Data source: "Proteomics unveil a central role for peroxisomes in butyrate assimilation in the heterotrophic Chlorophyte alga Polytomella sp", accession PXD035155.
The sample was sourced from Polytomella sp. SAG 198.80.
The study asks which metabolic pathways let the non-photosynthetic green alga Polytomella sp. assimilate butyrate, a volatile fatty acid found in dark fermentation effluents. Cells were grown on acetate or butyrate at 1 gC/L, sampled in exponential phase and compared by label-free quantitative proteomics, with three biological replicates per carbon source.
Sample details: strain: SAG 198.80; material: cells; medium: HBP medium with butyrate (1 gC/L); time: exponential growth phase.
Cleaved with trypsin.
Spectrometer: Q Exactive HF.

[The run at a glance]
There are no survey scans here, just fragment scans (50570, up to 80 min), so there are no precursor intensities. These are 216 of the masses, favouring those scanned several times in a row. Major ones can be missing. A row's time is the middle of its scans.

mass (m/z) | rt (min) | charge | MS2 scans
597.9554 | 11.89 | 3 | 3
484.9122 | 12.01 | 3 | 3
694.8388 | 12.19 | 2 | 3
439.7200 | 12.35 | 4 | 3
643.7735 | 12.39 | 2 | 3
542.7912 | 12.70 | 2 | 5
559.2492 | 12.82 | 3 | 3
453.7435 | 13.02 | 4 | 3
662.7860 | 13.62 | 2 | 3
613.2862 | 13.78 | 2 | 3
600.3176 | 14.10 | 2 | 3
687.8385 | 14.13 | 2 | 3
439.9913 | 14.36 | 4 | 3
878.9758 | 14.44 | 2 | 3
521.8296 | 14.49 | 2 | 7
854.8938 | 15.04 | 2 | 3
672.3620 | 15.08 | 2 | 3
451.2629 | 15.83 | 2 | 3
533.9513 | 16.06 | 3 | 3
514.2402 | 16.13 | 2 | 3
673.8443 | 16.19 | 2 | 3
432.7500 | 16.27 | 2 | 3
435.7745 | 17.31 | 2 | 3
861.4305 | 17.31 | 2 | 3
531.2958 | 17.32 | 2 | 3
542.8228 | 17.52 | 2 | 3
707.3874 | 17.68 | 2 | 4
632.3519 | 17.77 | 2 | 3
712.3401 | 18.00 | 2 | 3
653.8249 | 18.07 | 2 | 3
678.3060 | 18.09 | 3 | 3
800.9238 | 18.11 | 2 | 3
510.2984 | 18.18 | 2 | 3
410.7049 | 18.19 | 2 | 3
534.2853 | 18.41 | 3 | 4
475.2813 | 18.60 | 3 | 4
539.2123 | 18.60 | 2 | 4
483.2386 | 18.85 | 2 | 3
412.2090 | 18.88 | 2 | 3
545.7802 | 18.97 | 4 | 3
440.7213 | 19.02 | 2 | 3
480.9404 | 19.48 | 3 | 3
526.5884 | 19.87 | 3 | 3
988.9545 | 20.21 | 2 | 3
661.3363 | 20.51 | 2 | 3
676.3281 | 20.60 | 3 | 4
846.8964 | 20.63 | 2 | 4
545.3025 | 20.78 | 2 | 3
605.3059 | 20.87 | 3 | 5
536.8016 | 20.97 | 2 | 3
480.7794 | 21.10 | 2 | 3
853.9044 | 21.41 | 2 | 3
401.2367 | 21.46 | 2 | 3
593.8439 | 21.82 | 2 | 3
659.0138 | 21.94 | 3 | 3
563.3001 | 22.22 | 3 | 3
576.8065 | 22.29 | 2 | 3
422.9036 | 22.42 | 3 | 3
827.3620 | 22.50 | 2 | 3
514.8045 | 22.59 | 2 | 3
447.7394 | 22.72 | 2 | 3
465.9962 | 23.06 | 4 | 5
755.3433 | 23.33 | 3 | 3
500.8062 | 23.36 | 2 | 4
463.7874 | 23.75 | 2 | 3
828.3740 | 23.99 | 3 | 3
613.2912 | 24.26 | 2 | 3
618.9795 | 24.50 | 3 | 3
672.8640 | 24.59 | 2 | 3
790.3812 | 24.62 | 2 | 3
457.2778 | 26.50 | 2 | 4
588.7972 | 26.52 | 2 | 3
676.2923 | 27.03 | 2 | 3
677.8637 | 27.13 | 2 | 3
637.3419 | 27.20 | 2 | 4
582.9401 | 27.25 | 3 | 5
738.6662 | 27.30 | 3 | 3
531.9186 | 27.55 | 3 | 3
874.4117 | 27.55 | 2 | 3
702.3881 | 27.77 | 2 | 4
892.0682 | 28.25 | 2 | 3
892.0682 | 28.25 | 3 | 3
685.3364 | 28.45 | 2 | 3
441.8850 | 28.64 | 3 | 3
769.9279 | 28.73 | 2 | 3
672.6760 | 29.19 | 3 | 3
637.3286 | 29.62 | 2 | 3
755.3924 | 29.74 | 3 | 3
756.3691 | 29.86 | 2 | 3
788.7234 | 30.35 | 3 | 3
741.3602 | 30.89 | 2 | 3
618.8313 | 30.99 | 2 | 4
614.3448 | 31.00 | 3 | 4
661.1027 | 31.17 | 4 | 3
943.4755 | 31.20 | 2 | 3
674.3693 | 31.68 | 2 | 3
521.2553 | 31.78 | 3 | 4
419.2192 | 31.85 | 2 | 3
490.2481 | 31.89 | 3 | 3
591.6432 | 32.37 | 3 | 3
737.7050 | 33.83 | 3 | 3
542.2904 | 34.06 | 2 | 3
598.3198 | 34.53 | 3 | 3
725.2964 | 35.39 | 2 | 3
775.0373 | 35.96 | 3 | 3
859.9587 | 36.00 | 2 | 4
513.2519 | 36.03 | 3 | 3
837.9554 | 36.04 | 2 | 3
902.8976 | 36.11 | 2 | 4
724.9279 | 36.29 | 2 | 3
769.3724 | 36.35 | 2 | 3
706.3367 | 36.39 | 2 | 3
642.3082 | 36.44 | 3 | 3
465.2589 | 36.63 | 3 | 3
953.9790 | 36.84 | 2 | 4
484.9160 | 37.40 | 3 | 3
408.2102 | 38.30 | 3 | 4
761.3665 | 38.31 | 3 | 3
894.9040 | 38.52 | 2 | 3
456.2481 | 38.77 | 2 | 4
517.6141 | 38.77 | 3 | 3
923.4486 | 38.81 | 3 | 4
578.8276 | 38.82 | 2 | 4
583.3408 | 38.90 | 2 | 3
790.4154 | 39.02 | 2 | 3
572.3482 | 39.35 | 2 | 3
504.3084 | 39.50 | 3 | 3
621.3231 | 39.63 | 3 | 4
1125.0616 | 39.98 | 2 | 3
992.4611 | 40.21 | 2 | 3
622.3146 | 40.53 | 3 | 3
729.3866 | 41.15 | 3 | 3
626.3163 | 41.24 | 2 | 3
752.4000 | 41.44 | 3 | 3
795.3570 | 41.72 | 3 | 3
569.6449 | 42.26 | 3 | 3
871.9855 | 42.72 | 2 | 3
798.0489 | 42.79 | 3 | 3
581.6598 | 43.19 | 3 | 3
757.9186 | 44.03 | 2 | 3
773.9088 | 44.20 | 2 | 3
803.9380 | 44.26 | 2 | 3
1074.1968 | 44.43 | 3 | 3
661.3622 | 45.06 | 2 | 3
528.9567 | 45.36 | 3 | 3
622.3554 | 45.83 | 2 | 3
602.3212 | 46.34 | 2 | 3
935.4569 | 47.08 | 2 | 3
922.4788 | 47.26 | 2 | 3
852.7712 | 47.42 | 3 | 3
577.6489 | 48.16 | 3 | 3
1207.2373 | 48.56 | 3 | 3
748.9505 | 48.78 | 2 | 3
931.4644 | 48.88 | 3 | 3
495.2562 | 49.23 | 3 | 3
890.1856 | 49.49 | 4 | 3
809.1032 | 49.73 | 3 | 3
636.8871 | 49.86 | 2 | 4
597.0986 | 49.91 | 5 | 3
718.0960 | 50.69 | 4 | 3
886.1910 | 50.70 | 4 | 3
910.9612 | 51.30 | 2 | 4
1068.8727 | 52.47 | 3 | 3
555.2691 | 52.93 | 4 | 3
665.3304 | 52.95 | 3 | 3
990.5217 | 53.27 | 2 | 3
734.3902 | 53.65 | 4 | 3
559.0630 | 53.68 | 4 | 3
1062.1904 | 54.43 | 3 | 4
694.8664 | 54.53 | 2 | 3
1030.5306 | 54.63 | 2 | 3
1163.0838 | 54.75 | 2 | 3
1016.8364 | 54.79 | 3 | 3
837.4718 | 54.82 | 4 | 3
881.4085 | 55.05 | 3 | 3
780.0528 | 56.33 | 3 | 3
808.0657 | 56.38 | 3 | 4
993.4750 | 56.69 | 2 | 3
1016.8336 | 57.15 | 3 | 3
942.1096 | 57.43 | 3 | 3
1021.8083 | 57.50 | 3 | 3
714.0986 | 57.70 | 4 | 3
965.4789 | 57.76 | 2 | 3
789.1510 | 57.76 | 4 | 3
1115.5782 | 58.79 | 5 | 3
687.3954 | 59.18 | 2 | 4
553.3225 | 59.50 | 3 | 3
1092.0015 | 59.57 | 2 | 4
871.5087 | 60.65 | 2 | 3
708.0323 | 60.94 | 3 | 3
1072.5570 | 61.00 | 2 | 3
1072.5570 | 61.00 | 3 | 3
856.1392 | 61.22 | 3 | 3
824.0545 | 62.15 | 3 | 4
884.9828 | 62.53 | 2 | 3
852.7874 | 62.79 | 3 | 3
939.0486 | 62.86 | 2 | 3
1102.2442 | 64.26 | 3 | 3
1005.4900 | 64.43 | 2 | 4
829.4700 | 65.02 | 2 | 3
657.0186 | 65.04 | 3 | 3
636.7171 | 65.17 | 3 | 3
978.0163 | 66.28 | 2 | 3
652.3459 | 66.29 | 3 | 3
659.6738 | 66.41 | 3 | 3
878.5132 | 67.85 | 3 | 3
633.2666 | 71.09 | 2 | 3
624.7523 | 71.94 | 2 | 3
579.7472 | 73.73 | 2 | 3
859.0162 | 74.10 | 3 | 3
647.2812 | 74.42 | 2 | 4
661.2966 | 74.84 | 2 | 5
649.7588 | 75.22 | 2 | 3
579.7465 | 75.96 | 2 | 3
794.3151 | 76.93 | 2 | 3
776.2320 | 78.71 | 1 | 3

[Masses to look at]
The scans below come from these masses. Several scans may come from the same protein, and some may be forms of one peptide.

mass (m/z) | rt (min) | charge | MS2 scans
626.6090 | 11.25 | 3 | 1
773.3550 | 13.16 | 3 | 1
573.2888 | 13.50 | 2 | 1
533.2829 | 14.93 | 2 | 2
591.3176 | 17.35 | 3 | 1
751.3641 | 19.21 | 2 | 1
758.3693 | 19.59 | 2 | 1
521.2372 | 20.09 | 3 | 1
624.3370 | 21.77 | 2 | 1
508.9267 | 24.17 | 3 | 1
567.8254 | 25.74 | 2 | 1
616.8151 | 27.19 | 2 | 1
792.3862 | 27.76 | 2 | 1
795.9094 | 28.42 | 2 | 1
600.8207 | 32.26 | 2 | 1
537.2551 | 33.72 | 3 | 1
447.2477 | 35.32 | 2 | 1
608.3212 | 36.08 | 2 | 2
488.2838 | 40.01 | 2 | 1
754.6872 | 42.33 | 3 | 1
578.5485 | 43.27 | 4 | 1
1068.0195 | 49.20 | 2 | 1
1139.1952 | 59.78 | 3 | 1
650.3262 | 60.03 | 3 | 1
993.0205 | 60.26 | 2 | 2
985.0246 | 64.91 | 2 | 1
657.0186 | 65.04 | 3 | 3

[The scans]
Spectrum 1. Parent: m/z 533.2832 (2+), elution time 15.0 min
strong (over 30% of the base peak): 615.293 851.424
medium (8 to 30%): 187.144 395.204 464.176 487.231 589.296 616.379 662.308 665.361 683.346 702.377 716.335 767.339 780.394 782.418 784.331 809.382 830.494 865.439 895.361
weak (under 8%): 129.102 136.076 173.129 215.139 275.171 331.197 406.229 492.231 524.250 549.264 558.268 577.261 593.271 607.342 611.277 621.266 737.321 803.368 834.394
Assigned peaks: 589.296 y7; 702.377 y8 +L; 865.439 y9 +Y; 129.102 y1-18; 173.129 a2; 136.076 Y immonium
Peptide matches:
- SIYLADGGAAK	likely
Source protein: Tetratricopeptide SHNi-TPR domain-containing protein (PPAR00522_LOCUS1157, A0A7S0Y9U9, Polytomella parva), if the peptide is right

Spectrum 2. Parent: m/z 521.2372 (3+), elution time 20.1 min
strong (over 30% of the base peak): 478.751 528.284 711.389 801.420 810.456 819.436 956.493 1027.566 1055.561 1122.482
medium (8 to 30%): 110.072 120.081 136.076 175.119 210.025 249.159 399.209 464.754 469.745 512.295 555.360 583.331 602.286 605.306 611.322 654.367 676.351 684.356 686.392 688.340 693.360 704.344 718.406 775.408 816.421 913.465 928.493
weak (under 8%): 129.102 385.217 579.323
Assigned peaks: 175.119 y1 +R; 399.209 y3 +HS; 583.331 y5 +LA; 654.367 y6 +A; 956.493 y9 +TSN; 478.751 y9^2; 469.745 y9-18^2; 110.072 H immonium
Peptide matches:
- (ac)-M(ox)SNNTTSNALAHSR	probable
Source protein: Uncharacterized protein (PPAR00522_LOCUS5621, A0A7S0UV72, Polytomella parva)
Likely co-fragmented peptide: RLDGYLTHVPSQTA, 3+, precursor 519.94. Ions: 385.217 b3; 605.306 b5; 819.436 b7; 1055.561 b9

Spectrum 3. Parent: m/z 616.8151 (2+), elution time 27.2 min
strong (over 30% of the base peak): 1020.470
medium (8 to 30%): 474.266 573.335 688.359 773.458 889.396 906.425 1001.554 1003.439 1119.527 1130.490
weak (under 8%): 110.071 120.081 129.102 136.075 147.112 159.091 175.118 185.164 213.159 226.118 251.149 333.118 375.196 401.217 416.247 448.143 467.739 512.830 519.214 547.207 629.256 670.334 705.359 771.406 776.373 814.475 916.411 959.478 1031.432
Assigned peaks: 175.118 y1 +R; 375.196 y3 +AE; 474.266 y4 +V; 573.335 y5 +V; 688.359 y6 +D; 906.425 y7 +W(diox); 1020.470 y8 +N; 1119.527 y9 +V; 213.159 b2 +LV; 889.396 y7-17; 1003.439 y8-17; 185.164 a2; 333.118 int(NW(diox)); 448.143 int(NW(diox)D); 159.091 W immonium
Peptide matches:
- LVNW(diox)DVVAER	probable
Source protein: Superoxide dismutase (PPAR00522_LOCUS9957, A0A7S0YJF9, Polytomella parva)

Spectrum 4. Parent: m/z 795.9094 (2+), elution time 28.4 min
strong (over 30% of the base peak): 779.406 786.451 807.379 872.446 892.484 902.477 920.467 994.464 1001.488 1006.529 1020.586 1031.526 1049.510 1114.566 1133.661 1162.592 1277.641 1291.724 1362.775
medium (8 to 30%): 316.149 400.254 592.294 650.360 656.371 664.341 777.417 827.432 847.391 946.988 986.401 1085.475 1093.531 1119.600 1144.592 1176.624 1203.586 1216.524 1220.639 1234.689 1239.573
Assigned peaks: 656.371 y6; 872.446 y8 +SE; 1001.488 y9 +E; 1114.566 y10 +L; 1277.641 y11 +Y
Peptide matches:
- ALEYLESESVPTPR	probable
Source protein: Tetratricopeptide SHNi-TPR domain-containing protein (PPAR00522_LOCUS1157, A0A7S0Y9U9, Polytomella parva)

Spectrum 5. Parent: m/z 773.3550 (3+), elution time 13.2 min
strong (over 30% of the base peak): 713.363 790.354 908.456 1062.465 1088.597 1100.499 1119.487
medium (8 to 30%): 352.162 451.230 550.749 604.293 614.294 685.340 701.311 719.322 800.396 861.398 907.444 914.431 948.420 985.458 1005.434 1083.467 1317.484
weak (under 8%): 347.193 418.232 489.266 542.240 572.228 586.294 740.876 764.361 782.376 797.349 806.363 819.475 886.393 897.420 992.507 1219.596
Assigned peaks: 347.193 y3 +AEK; 418.232 y4 +A; 489.266 y5 +A; 604.293 y6 +D; 719.322 y7 +D; 790.354 y8 +A; 861.398 y9 +A; 948.420 y10 +S; 1005.434 y11 +G; 1062.465 y12 +G; 1119.487 y13 +G; 352.162 b3 +VDH; 451.230 b4 +V; 614.294 b5 +Y; 713.363 b6 +V; 800.396 b7 +S; 914.431 b8 +N; 985.458 b9 +A; 1100.499 b10 +D; 550.749 b10^2; 586.294 y6-18; 701.311 y7-18; 782.376 b7-18; 897.420 b8-17; 1083.467 b10-17; 542.240 b10-17^2
Peptide matches:
- VDHVYVSNADVGGGSAADDAAAEK	confident
Source protein: MPN domain-containing protein (PPAR00522_LOCUS19701, A0A7S0YUK7, Polytomella parva)

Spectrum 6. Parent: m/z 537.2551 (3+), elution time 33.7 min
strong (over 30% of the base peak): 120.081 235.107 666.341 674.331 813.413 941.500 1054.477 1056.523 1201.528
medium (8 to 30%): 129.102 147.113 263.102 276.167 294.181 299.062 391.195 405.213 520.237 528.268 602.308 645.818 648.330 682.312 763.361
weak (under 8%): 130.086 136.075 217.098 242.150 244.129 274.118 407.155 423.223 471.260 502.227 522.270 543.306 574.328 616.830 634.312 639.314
Assigned peaks: 147.113 y1 +K; 294.181 y2 +F; 423.223 y3 +E; 666.341 y5 +KD; 813.413 y6 +F; 941.500 y7 +K; 471.260 y7^2; 602.308 y9^2 +FD; 645.818 y10^2 +S; 674.331 y11^2 +G; 263.102 b2 +DF; 407.155 b4 +GS; 129.102 y1-18; 130.086 y1-17; 405.213 y3-18; 520.237 y4-18; 648.330 y5-18; 235.107 a2; 244.129 int(DK); 391.195 int(FDK); 120.081 F immonium
Peptide matches:
- DFGSFDKFKDEFK	confident
Source protein: Superoxide dismutase (PPAR00522_LOCUS9957, A0A7S0YJF9, Polytomella parva)

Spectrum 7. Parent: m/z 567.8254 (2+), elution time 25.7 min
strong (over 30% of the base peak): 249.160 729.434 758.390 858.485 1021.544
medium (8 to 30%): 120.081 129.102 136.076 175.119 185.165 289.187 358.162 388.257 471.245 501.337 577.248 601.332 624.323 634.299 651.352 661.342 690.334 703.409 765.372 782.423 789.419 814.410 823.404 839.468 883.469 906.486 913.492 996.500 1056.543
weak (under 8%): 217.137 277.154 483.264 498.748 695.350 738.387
Assigned peaks: 289.187 y3 +AAK; 388.257 y4 +V; 501.337 y5 +L; 729.434 y7 +EV; 858.485 y8 +E; 1021.544 y9 +Y; 277.154 b2 +LY; 634.299 b5 +EEV; 129.102 y1-18; 249.160 a2; 471.245 int(EEVL); 136.076 Y immonium
Peptide matches:
- LYEEVLVAAK	confident
Source protein: Starch synthase, chloroplastic/amyloplastic (PPAR00522_LOCUS18337, A0A7S0YPD4, Polytomella parva)

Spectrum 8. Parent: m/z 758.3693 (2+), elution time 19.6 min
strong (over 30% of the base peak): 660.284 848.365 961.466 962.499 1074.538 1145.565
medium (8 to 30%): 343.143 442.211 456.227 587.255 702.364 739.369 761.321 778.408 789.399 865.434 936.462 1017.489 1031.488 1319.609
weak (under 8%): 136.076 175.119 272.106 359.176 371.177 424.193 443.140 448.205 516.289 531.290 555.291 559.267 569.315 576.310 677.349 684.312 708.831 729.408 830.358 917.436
Assigned peaks: 448.205 y4; 660.284 y6 +PD; 761.321 y7 +T; 848.365 y8 +S; 961.466 y9 +I; 1074.538 y10 +I; 1145.565 y11 +A; 1319.609 y12 +C(pam); 708.831 y13^2 +P; 371.177 b3 +VPC(pam); 442.211 b4 +A; 555.291 b5 +I; 830.358 y8-18; 424.193 b4-18; 272.106 int(PC(pam)); 343.143 int(PC(pam)A); 359.176 int(C(pam)AI); 443.140 int(PDDD); 456.227 int(PC(pam)AI); 569.315 int(PC(pam)AII)
Peptide matches:
- VPC(pam)AIISTPDDDAK	probable
Source protein: Dienelactone hydrolase domain-containing protein (PPAR00522_LOCUS7713, A0A7S0UT84, Polytomella parva)

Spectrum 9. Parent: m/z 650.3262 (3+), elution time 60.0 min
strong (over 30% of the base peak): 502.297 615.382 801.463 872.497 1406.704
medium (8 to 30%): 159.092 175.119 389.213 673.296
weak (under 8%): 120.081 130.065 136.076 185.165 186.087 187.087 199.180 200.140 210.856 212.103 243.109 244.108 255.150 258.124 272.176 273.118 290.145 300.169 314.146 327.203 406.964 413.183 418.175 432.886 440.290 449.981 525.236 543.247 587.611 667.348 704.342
Assigned peaks: 175.119 y1 +R; 290.145 y2 +D; 389.213 y3 +V; 502.297 y4 +L; 615.382 y5 +L; 801.463 y6 +W; 872.497 y7 +A; 186.087 b2 +NA; 243.109 b3 +G; 314.146 b4 +A; 543.247 b6 +TQ; 273.118 y2-17; 525.236 b6-18; 673.296 b7-17; 244.108 int(GW); 258.124 int(WA); 272.176 int(WL-28); 300.169 int(WL); 120.081 F immonium; 159.092 W immonium
Peptide matches:
- NAGATQFGSGWAWLLVDR	confident
Source protein: Superoxide dismutase (PPAR00522_LOCUS9957, A0A7S0YJF9, Polytomella parva)

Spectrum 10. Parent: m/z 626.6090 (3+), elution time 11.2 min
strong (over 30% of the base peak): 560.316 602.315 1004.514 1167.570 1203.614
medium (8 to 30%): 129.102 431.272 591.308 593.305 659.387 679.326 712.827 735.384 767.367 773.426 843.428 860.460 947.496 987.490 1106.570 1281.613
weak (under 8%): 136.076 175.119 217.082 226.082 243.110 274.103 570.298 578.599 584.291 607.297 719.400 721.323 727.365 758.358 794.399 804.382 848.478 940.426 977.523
Assigned peaks: 175.119 y1 +R; 431.272 y4 +AGK; 560.316 y5 +E; 659.387 y6 +V; 773.426 y7 +N; 860.460 y8 +S; 947.496 y9 +S; 1004.514 y10 +G; 1167.570 y11 +Y; 584.291 y11^2; 1281.613 y12 +N; 721.323 y13^2 +C(cam); 217.082 b2 +TD; 274.103 b3 +G; 843.428 y8-17; 987.490 y10-17; 136.076 Y immonium
Peptide matches:
- TDGYC(cam)NYGSSNVEAGKR	confident
Source protein: Starch synthase, chloroplastic/amyloplastic (PPAR00522_LOCUS18337, A0A7S0YPD4, Polytomella parva)

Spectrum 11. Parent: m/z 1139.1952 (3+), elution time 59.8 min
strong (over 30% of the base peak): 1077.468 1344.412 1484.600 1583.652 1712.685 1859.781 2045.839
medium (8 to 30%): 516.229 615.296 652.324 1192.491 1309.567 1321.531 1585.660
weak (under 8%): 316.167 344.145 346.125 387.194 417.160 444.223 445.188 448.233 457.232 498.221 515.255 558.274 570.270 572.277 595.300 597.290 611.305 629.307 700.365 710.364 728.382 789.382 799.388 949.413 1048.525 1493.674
Assigned peaks: 448.233 y4; 595.300 y5 +F; 652.324 y6 +G; 789.382 y7 +H; 949.413 y8 +C(cam); 1077.468 y9 +Q; 1192.491 y10 +D; 1321.531 y11 +E; 1484.600 y12 +Y; 1859.781 y15 +FEV; 516.229 b5; 615.296 b6 +V; 728.382 b7 +L; 498.221 b5-18; 597.290 b6-18; 710.364 b7-18; 316.167 int(PFA); 344.145 int(DEV); 346.125 int(TDE)
Peptide matches:
- AVTDEVLAGPFAAQSVFEVYEDQC(cam)HGFMAAR	confident
Source protein: Dienelactone hydrolase domain-containing protein (PPAR00522_LOCUS7713, A0A7S0UT84, Polytomella parva)

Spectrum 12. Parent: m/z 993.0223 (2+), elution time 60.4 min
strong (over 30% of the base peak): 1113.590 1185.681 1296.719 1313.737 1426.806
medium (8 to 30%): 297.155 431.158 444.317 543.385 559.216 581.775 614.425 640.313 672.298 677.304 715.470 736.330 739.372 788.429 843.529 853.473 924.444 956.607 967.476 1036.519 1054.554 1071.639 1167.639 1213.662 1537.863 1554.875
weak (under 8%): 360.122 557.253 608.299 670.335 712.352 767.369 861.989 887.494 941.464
Assigned peaks: 444.317 y4; 543.385 y5 +V; 614.425 y6 +A; 715.470 y7 +T; 843.529 y8 +Q; 956.607 y9 +I; 1071.639 y10 +D; 1185.681 y11 +N; 1313.737 y12 +Q; 1554.875 y14 +QI; 861.989 y16^2 +PA; 360.122 b3 +M(ox)DP; 431.158 b4 +A; 559.216 b5 +Q; 672.298 b6 +I; 1296.719 y12-17; 1537.863 y14-17; 853.473 y16-17^2; 608.299 b6-64; 297.155 int(PAQ)
Peptide matches:
- M(ox)DPAQIQNDIQTAVALLK	confident
Source protein: Dienelactone hydrolase domain-containing protein (PPAR00522_LOCUS7713, A0A7S0UT84, Polytomella parva)

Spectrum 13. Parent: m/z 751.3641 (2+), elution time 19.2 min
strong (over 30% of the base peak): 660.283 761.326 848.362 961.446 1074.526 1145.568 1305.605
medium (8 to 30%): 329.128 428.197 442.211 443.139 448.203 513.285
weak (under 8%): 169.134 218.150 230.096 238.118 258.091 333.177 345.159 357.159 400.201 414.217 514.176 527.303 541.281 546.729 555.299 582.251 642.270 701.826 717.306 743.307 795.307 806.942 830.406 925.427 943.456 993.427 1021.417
Compared with scan 8, the neutral mass is about 14.01 Da lighter. Recurring here: scan 8's y4, y6, y7, y8, y9, y10 and y11. Shifted by that mass, divided by the ion's charge: scan 8's b3 to 357.159, b4 to 428.197, b5 to 541.281, y12 to 1305.605, y13^2 to 701.826.
Assigned peaks: 218.150 y2 +AK; 333.177 y3 +D; 448.203 y4 +D; 660.283 y6 +PD; 761.326 y7 +T; 848.362 y8 +S; 961.446 y9 +I; 1074.526 y10 +I; 1145.568 y11 +A; 1305.605 y12 +C(cam); 701.826 y13^2 +P; 357.159 b3 +VPC(cam); 428.197 b4 +A; 541.281 b5 +I; 642.270 y6-18; 169.134 a2; 400.201 a4; 513.285 a5; 230.096 int(PC(cam)-28); 258.091 int(PC(cam)); 329.128 int(PC(cam)A); 345.159 int(C(cam)AI); 442.211 int(PC(cam)AI); 443.139 int(PDDD); 514.176 int(PDDDA); 555.299 int(PC(cam)AII)
Peptide matches:
- VPC(cam)AIISTPDDDAK	confident
Source protein: Dienelactone hydrolase domain-containing protein (PPAR00522_LOCUS7713, A0A7S0UT84, Polytomella parva)

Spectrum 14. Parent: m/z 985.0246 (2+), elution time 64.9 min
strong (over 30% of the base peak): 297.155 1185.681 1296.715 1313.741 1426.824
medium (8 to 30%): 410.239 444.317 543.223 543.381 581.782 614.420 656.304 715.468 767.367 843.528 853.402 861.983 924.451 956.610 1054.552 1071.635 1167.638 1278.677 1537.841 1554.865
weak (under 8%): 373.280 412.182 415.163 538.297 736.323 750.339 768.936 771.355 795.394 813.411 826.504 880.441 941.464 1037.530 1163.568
Relative to scan 12, the neutral mass is about 16.00 Da lighter. The peaks in common include that scan's y7, y8, y9, y10, y11, y12, y14 and y16^2. Moved by the same mass: scan 12's b4 to 415.163, b5 to 543.223, b6 to 656.304.
Assigned peaks: 373.280 y3 +LLK; 444.317 y4 +A; 543.381 y5 +V; 614.420 y6 +A; 715.468 y7 +T; 843.528 y8 +Q; 956.610 y9 +I; 1071.635 y10 +D; 1185.681 y11 +N; 1313.741 y12 +Q; 1426.824 y13 +I; 1554.865 y14 +Q; 861.983 y16^2 +PA; 415.163 b4; 543.223 b5 +Q; 656.304 b6 +I; 826.504 y8-17; 1296.715 y12-17; 1537.841 y14-17; 768.936 y14-18^2; 297.155 int(PAQ); 410.239 int(PAQI); 412.182 int(DPAQ); 538.297 int(PAQIQ)
Peptide matches:
- MDPAQIQNDIQTAVALLK	confident
Source protein: Dienelactone hydrolase domain-containing protein (PPAR00522_LOCUS7713, A0A7S0UT84, Polytomella parva)

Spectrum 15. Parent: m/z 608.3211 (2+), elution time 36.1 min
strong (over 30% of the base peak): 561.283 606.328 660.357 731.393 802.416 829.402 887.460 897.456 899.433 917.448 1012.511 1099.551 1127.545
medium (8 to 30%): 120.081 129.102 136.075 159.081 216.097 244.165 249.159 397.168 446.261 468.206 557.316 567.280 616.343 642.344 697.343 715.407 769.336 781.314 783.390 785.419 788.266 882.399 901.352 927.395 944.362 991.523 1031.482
Assigned peaks: 244.165 y2 +PK; 616.343 y6; 715.407 y7 +V; 887.460 y9 +GD; 216.097 b3 +TGG; 129.102 y1-18
Peptide matches:
- TGGLGDVMGALPK	probable
Source protein: Starch synthase, chloroplastic/amyloplastic (PPAR00522_LOCUS18337, A0A7S0YPD4, Polytomella parva)

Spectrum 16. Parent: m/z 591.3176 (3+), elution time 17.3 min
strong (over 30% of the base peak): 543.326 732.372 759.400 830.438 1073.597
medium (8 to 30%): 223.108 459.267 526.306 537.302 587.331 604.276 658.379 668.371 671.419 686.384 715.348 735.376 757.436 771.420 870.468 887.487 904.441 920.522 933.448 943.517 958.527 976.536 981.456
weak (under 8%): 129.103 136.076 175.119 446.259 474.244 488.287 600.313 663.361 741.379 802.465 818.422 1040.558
Assigned peaks: 446.259 y4; 887.487 y9; 958.527 y10 +A; 771.420 y16^2; 129.103 y1-18; 870.468 y9-17; 1040.558 y11-17
Peptide matches:
- LN(deam)GQLADVAAVAAELADK as its M+2 isotope	possible
- LNGQLADVAAVAAELADK as its M+3 isotope	unlikely
A deamidated peptide is hard to tell from a heavier isotope of the unmodified one.
Source protein: Tetratricopeptide SHNi-TPR domain-containing protein (PPAR00522_LOCUS1157, A0A7S0Y9U9, Polytomella parva), if the peptide is right

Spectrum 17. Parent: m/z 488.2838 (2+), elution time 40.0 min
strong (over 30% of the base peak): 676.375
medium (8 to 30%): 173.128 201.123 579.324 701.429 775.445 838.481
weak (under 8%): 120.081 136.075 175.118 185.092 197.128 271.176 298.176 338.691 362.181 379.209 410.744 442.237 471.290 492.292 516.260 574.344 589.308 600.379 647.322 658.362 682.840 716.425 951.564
Assigned peaks: 175.118 y1 +R; 379.209 y3 +FG; 492.292 y4 +I; 579.324 y5 +S; 676.375 y6 +P; 338.691 y6^2; 775.445 y7 +V; 201.123 b2 +SL; 362.181 y3-17; 658.362 y6-18; 173.128 a2; 185.092 int(PS); 197.128 int(VP); 298.176 int(PSI); 120.081 F immonium
Peptide matches:
- SLVPSIFGR	confident
Source protein: Uncharacterized protein (PPAR00522_LOCUS12979, A0A7S0YLY9, Polytomella parva)

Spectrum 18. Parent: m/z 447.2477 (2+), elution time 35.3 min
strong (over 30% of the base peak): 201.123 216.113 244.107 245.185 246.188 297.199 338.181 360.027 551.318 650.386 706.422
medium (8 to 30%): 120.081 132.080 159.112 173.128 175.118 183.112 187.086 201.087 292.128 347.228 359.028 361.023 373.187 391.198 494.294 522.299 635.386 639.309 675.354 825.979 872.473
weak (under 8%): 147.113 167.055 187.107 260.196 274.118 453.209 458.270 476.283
Assigned peaks: 147.113 y1 +K; 260.196 y2 +I; 347.228 y3 +S; 494.294 y4 +F; 551.318 y5 +G; 650.386 y6 +V; 244.107 b2 +GW; 476.283 y4-18; 216.113 a2; 274.118 int(GFS-18); 292.128 int(GFS); 391.198 int(VGFS); 120.081 F immonium
Peptide matches:
- GWVGFSIK	confident
Source protein: Starch synthase, chloroplastic/amyloplastic (PPAR00522_LOCUS18337, A0A7S0YPD4, Polytomella parva)

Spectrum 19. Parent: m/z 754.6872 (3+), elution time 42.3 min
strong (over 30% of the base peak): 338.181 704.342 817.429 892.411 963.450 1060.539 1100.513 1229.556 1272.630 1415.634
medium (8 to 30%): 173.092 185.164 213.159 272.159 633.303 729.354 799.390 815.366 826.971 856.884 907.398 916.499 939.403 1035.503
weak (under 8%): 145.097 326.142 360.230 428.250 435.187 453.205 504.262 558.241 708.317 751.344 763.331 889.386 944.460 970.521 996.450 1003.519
Assigned peaks: 338.181 y2 +YR; 453.205 y3 +D; 729.354 y5 +YI; 892.411 y6 +Y; 963.450 y7 +A; 1100.513 y8 +H; 1229.556 y9 +E; 1415.634 y10 +W; 708.317 y10^2; 815.366 y12^2 +DV; 939.403 y14^2 +TM(ox); 173.092 b2 +TA; 272.159 b3 +V; 145.097 a2; 185.164 int(VL-28); 213.159 int(VL)
Peptide matches:
- TAVLTM(ox)DVWEHAYYIDYR	confident
Source protein: Superoxide dismutase (PPAR00522_LOCUS9957, A0A7S0YJF9, Polytomella parva)

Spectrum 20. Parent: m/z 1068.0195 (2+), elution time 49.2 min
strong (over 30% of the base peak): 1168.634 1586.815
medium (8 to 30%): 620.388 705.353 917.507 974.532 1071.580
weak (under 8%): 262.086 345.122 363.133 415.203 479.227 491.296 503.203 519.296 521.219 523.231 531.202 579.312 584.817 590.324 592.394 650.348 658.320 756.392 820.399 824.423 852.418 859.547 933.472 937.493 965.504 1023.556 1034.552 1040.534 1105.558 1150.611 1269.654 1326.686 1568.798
Assigned peaks: 579.312 y5; 650.348 y6 +A; 917.507 y9 +PGI; 974.532 y10 +G; 1071.580 y11 +P; 1168.634 y12 +P; 584.817 y12^2; 1326.686 y14 +GT; 1586.815 y16 +PY; 262.086 b2 +M(ox)N; 363.133 b3 +T; 1150.611 y12-18; 1568.798 y16-18; 345.122 b3-18; 531.202 b4-18
Peptide matches:
- M(ox)NTWPYGTPPGPGIADFIGK	confident
Source protein: Dienelactone hydrolase domain-containing protein (PPAR00522_LOCUS7713, A0A7S0UT84, Polytomella parva)

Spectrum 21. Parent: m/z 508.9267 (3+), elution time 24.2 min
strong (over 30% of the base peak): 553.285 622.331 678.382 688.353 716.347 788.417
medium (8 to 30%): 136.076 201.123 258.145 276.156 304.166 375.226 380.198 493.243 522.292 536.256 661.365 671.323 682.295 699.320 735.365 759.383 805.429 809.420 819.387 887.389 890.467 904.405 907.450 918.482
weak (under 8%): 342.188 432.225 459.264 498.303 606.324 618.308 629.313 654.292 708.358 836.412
Assigned peaks: 276.156 y2 +EK; 375.226 y3 +V; 522.292 y4 +F; 678.382 y6 +GV; 809.420 y7 +M; 342.188 b3 +NAR; 553.285 b5 +PN; 716.347 b6 +Y; 904.405 b8 +MG; 258.145 y2-18; 536.256 b5-17; 699.320 b6-17; 887.389 b8-17; 493.243 b9-18^2; 688.353 a6; 304.166 int(GVF); 136.076 Y immonium
Peptide matches:
- NARPNYMGVFVEK	confident
Source protein: Superoxide dismutase (PPAR00522_LOCUS9957, A0A7S0YJF9, Polytomella parva)

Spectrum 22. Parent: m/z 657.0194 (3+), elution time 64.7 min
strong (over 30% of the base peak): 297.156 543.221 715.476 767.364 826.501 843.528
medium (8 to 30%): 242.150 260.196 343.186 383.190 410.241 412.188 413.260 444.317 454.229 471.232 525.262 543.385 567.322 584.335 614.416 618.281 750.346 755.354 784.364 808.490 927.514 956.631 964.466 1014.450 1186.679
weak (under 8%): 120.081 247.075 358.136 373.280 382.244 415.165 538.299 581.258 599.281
Same neutral mass as scan 14, at another charge and at about the same time. The peaks in common include that scan's b4, b5, y3, y4, y5, y6, y7 and y8.
Assigned peaks: 260.196 y2 +LK; 373.280 y3 +L; 444.317 y4 +A; 543.385 y5 +V; 614.416 y6 +A; 715.476 y7 +T; 843.528 y8 +Q; 247.075 b2 +MD; 415.165 b4 +PA; 543.221 b5 +Q; 784.364 b7 +IQ; 826.501 y8-17; 413.260 y8-18^2; 584.335 y11-18^2; 242.150 int(QI); 297.156 int(PAQ); 358.136 int(QND); 410.241 int(PAQI); 538.299 int(PAQIQ)
Peptide matches:
- MDPAQIQNDIQTAVALLK	confident
Source protein: Dienelactone hydrolase domain-containing protein (PPAR00522_LOCUS7713, A0A7S0UT84, Polytomella parva)

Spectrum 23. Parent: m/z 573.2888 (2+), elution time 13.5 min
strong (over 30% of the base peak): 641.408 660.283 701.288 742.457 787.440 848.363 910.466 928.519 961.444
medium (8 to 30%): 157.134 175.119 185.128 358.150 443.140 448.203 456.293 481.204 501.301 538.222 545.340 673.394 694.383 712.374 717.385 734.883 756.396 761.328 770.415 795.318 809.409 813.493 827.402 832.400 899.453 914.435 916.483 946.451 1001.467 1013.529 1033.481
Against scan 13, the neutral mass is about 356.15 Da lighter. Shared peaks include that scan's y4, y6, y7, y8 and y9. Shifted by that mass: scan 13's b5 to 185.128 (b2 here).
Assigned peaks: 448.203 y4; 660.283 y6 +PD; 761.328 y7 +T; 848.363 y8 +S; 961.444 y9 +I; 185.128 b2 +AI; 157.134 a2; 443.140 int(PDDD)
Peptide matches:
- AIISTPDDDAK	confident
Source protein: Dienelactone hydrolase domain-containing protein (PPAR00522_LOCUS7713, A0A7S0UT84, Polytomella parva)

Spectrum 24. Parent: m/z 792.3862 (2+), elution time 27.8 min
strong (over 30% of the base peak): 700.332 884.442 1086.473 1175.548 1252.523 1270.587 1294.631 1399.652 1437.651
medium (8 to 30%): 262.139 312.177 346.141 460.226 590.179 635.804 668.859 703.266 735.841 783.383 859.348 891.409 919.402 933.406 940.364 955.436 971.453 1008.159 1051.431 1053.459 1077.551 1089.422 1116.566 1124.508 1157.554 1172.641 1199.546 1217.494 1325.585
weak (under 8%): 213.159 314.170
Assigned peaks: 262.139 y2 +DK; 700.332 y6; 971.453 y8 +RD; 1086.473 y9 +D; 1199.546 y10 +I; 1270.587 y11 +A; 635.804 y11^2; 1399.652 y12 +E; 735.841 y13^2 +A; 314.170 b3 +LAE; 884.442 b8; 1175.548 b11 +FGS; 1437.651 b13 +FD; 1157.554 b11-18; 783.383 p-18^2
Peptide matches:
- LAEAIDRDFGSFDK	confident
Source protein: Superoxide dismutase (PPAR00522_LOCUS9957, A0A7S0YJF9, Polytomella parva)

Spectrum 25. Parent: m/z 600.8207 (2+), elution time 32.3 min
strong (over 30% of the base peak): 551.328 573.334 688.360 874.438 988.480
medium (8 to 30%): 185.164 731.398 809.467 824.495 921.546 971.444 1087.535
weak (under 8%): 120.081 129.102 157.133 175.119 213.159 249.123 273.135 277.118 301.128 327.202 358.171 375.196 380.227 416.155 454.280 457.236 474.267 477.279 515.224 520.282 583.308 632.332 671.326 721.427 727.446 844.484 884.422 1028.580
Relative to scan 3, this peptide measures about 31.99 Da lighter. Shared peaks include that scan's b2, y1, y3, y4, y5 and y6. Moved by the same mass: that scan's y7 to 874.438, y8 to 988.480.
Assigned peaks: 175.119 y1 +R; 375.196 y3 +AE; 474.267 y4 +V; 573.334 y5 +V; 688.360 y6 +D; 874.438 y7 +W; 988.480 y8 +N; 213.159 b2 +LV; 327.202 b3 +N; 358.171 y3-17; 457.236 y4-17; 671.326 y6-17; 971.444 y8-17; 185.164 a2; 273.135 int(NW-28); 301.128 int(NW); 416.155 int(NWD); 515.224 int(VNWD)
Peptide matches:
- LVNWDVVAER	confident
Source protein: Superoxide dismutase (PPAR00522_LOCUS9957, A0A7S0YJF9, Polytomella parva)

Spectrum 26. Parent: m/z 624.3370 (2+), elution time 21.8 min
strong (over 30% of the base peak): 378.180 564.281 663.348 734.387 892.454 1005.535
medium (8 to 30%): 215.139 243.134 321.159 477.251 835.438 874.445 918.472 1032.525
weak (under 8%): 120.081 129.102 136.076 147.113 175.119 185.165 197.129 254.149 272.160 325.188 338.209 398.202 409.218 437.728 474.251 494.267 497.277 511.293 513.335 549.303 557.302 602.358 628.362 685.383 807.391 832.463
Assigned peaks: 147.113 y1 +K; 321.159 y2 +C(pam); 378.180 y3 +G; 477.251 y4 +V; 564.281 y5 +S; 663.348 y6 +V; 734.387 y7 +A; 835.438 y8 +T; 892.454 y9 +G; 1005.535 y10 +L; 243.134 b2 +EI; 129.102 y1-18; 409.218 y8-18^2; 874.445 y9-18; 437.728 y9-18^2; 494.267 y10-18^2; 338.209 b3-18; 215.139 a2; 254.149 int(LGT-18); 272.160 int(LGT)
Peptide matches:
- EILGTAVSVGC(pam)K	probable
Source protein: 60S ribosomal protein L12 (PPAR00522_LOCUS17377, A0A7S0YN76, Polytomella parva)

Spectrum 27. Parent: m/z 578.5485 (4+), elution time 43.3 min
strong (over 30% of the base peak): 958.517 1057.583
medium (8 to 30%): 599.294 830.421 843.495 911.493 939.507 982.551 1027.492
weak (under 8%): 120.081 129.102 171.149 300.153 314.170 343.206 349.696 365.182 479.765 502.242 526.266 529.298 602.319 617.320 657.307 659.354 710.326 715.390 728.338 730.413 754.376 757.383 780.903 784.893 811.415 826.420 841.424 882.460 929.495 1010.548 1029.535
Assigned peaks: 365.182 y3 +MSK; 502.242 y4 +H; 599.294 y5 +P; 300.153 y5^2; 728.338 y6 +E; 841.424 y7 +L; 1027.492 y9 +DA; 784.893 y14^2; 129.102 y1-18; 710.326 y6-18; 120.081 F immonium
Peptide matches:
- AAFDLKPPPYALDALEPHMSK	probable
Source protein: Superoxide dismutase (PPAR00522_LOCUS9957, A0A7S0YJF9, Polytomella parva)

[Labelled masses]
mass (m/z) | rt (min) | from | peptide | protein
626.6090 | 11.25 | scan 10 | TDGYC(cam)NYGSSNVEAGKR | Starch synthase, chloroplastic/amyloplastic (A0A7S0YPD4)
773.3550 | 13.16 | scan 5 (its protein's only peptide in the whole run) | VDHVYVSNADVGGGSAADDAAAEK | MPN domain-containing protein (A0A7S0YUK7) (rests on one peptide)
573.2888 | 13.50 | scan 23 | AIISTPDDDAK | Dienelactone hydrolase domain-containing protein (A0A7S0UT84)
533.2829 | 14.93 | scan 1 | SIYLADGGAAK (uncertain) | Tetratricopeptide SHNi-TPR domain-containing protein (A0A7S0Y9U9), if the peptide is right
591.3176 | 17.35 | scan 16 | LN(deam)GQLADVAAVAAELADK as its M+2 isotope (only a guess) | Tetratricopeptide SHNi-TPR domain-containing protein (A0A7S0Y9U9), if the peptide is right
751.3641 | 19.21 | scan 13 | VPC(cam)AIISTPDDDAK | Dienelactone hydrolase domain-containing protein (A0A7S0UT84)
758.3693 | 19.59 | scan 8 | VPC(pam)AIISTPDDDAK | Dienelactone hydrolase domain-containing protein (A0A7S0UT84)
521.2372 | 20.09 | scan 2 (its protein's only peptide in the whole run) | (ac)-M(ox)SNNTTSNALAHSR | Uncharacterized protein (A0A7S0UV72) (rests on one peptide)
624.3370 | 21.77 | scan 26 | EILGTAVSVGC(pam)K | 60S ribosomal protein L12 (A0A7S0YN76)
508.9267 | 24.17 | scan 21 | NARPNYMGVFVEK | Superoxide dismutase (A0A7S0YJF9)
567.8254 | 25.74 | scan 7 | LYEEVLVAAK | Starch synthase, chloroplastic/amyloplastic (A0A7S0YPD4)
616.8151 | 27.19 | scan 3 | LVNW(diox)DVVAER | Superoxide dismutase (A0A7S0YJF9)
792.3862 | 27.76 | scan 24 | LAEAIDRDFGSFDK | Superoxide dismutase (A0A7S0YJF9)
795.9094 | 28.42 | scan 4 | ALEYLESESVPTPR | Tetratricopeptide SHNi-TPR domain-containing protein (A0A7S0Y9U9)
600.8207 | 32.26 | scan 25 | LVNWDVVAER | Superoxide dismutase (A0A7S0YJF9)
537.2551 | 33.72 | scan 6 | DFGSFDKFKDEFK | Superoxide dismutase (A0A7S0YJF9)
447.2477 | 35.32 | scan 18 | GWVGFSIK | Starch synthase, chloroplastic/amyloplastic (A0A7S0YPD4)
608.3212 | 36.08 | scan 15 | TGGLGDVMGALPK | Starch synthase, chloroplastic/amyloplastic (A0A7S0YPD4)
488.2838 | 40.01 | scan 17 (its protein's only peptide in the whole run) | SLVPSIFGR | Uncharacterized protein (A0A7S0YLY9) (rests on one peptide)
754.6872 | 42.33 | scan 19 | TAVLTM(ox)DVWEHAYYIDYR | Superoxide dismutase (A0A7S0YJF9)
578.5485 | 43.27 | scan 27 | AAFDLKPPPYALDALEPHMSK | Superoxide dismutase (A0A7S0YJF9)
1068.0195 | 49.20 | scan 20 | M(ox)NTWPYGTPPGPGIADFIGK | Dienelactone hydrolase domain-containing protein (A0A7S0UT84)
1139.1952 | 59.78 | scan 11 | AVTDEVLAGPFAAQSVFEVYEDQC(cam)HGFMAAR | Dienelactone hydrolase domain-containing protein (A0A7S0UT84)
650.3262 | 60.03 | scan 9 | NAGATQFGSGWAWLLVDR | Superoxide dismutase (A0A7S0YJF9)
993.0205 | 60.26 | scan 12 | M(ox)DPAQIQNDIQTAVALLK | Dienelactone hydrolase domain-containing protein (A0A7S0UT84)
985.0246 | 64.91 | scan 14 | MDPAQIQNDIQTAVALLK | Dienelactone hydrolase domain-containing protein (A0A7S0UT84)
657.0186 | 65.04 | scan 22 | MDPAQIQNDIQTAVALLK | Dienelactone hydrolase domain-containing protein (A0A7S0UT84)

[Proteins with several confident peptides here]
- Scans 3, 6, 9, 19, 21, 24, 25 and 27: 7 peptides of Superoxide dismutase (PPAR00522_LOCUS9957, A0A7S0YJF9, Polytomella parva). These scans cover residues 37-57, 134-171 and 192-232 of its 238 residues.
- Scans 7, 10, 15 and 18: 4 peptides of Starch synthase, chloroplastic/amyloplastic (PPAR00522_LOCUS18337, A0A7S0YPD4, Polytomella parva). These scans cover residues 173-185, 429-445, 522-529 and 637-646 of its 649 residues.
- Scans 8, 11, 12, 13, 14, 20, 22 and 23: 5 peptides of Dienelactone hydrolase domain-containing protein (PPAR00522_LOCUS7713, A0A7S0UT84, Polytomella parva). These scans cover residues 85-122 and 175-219 of its 246 residues.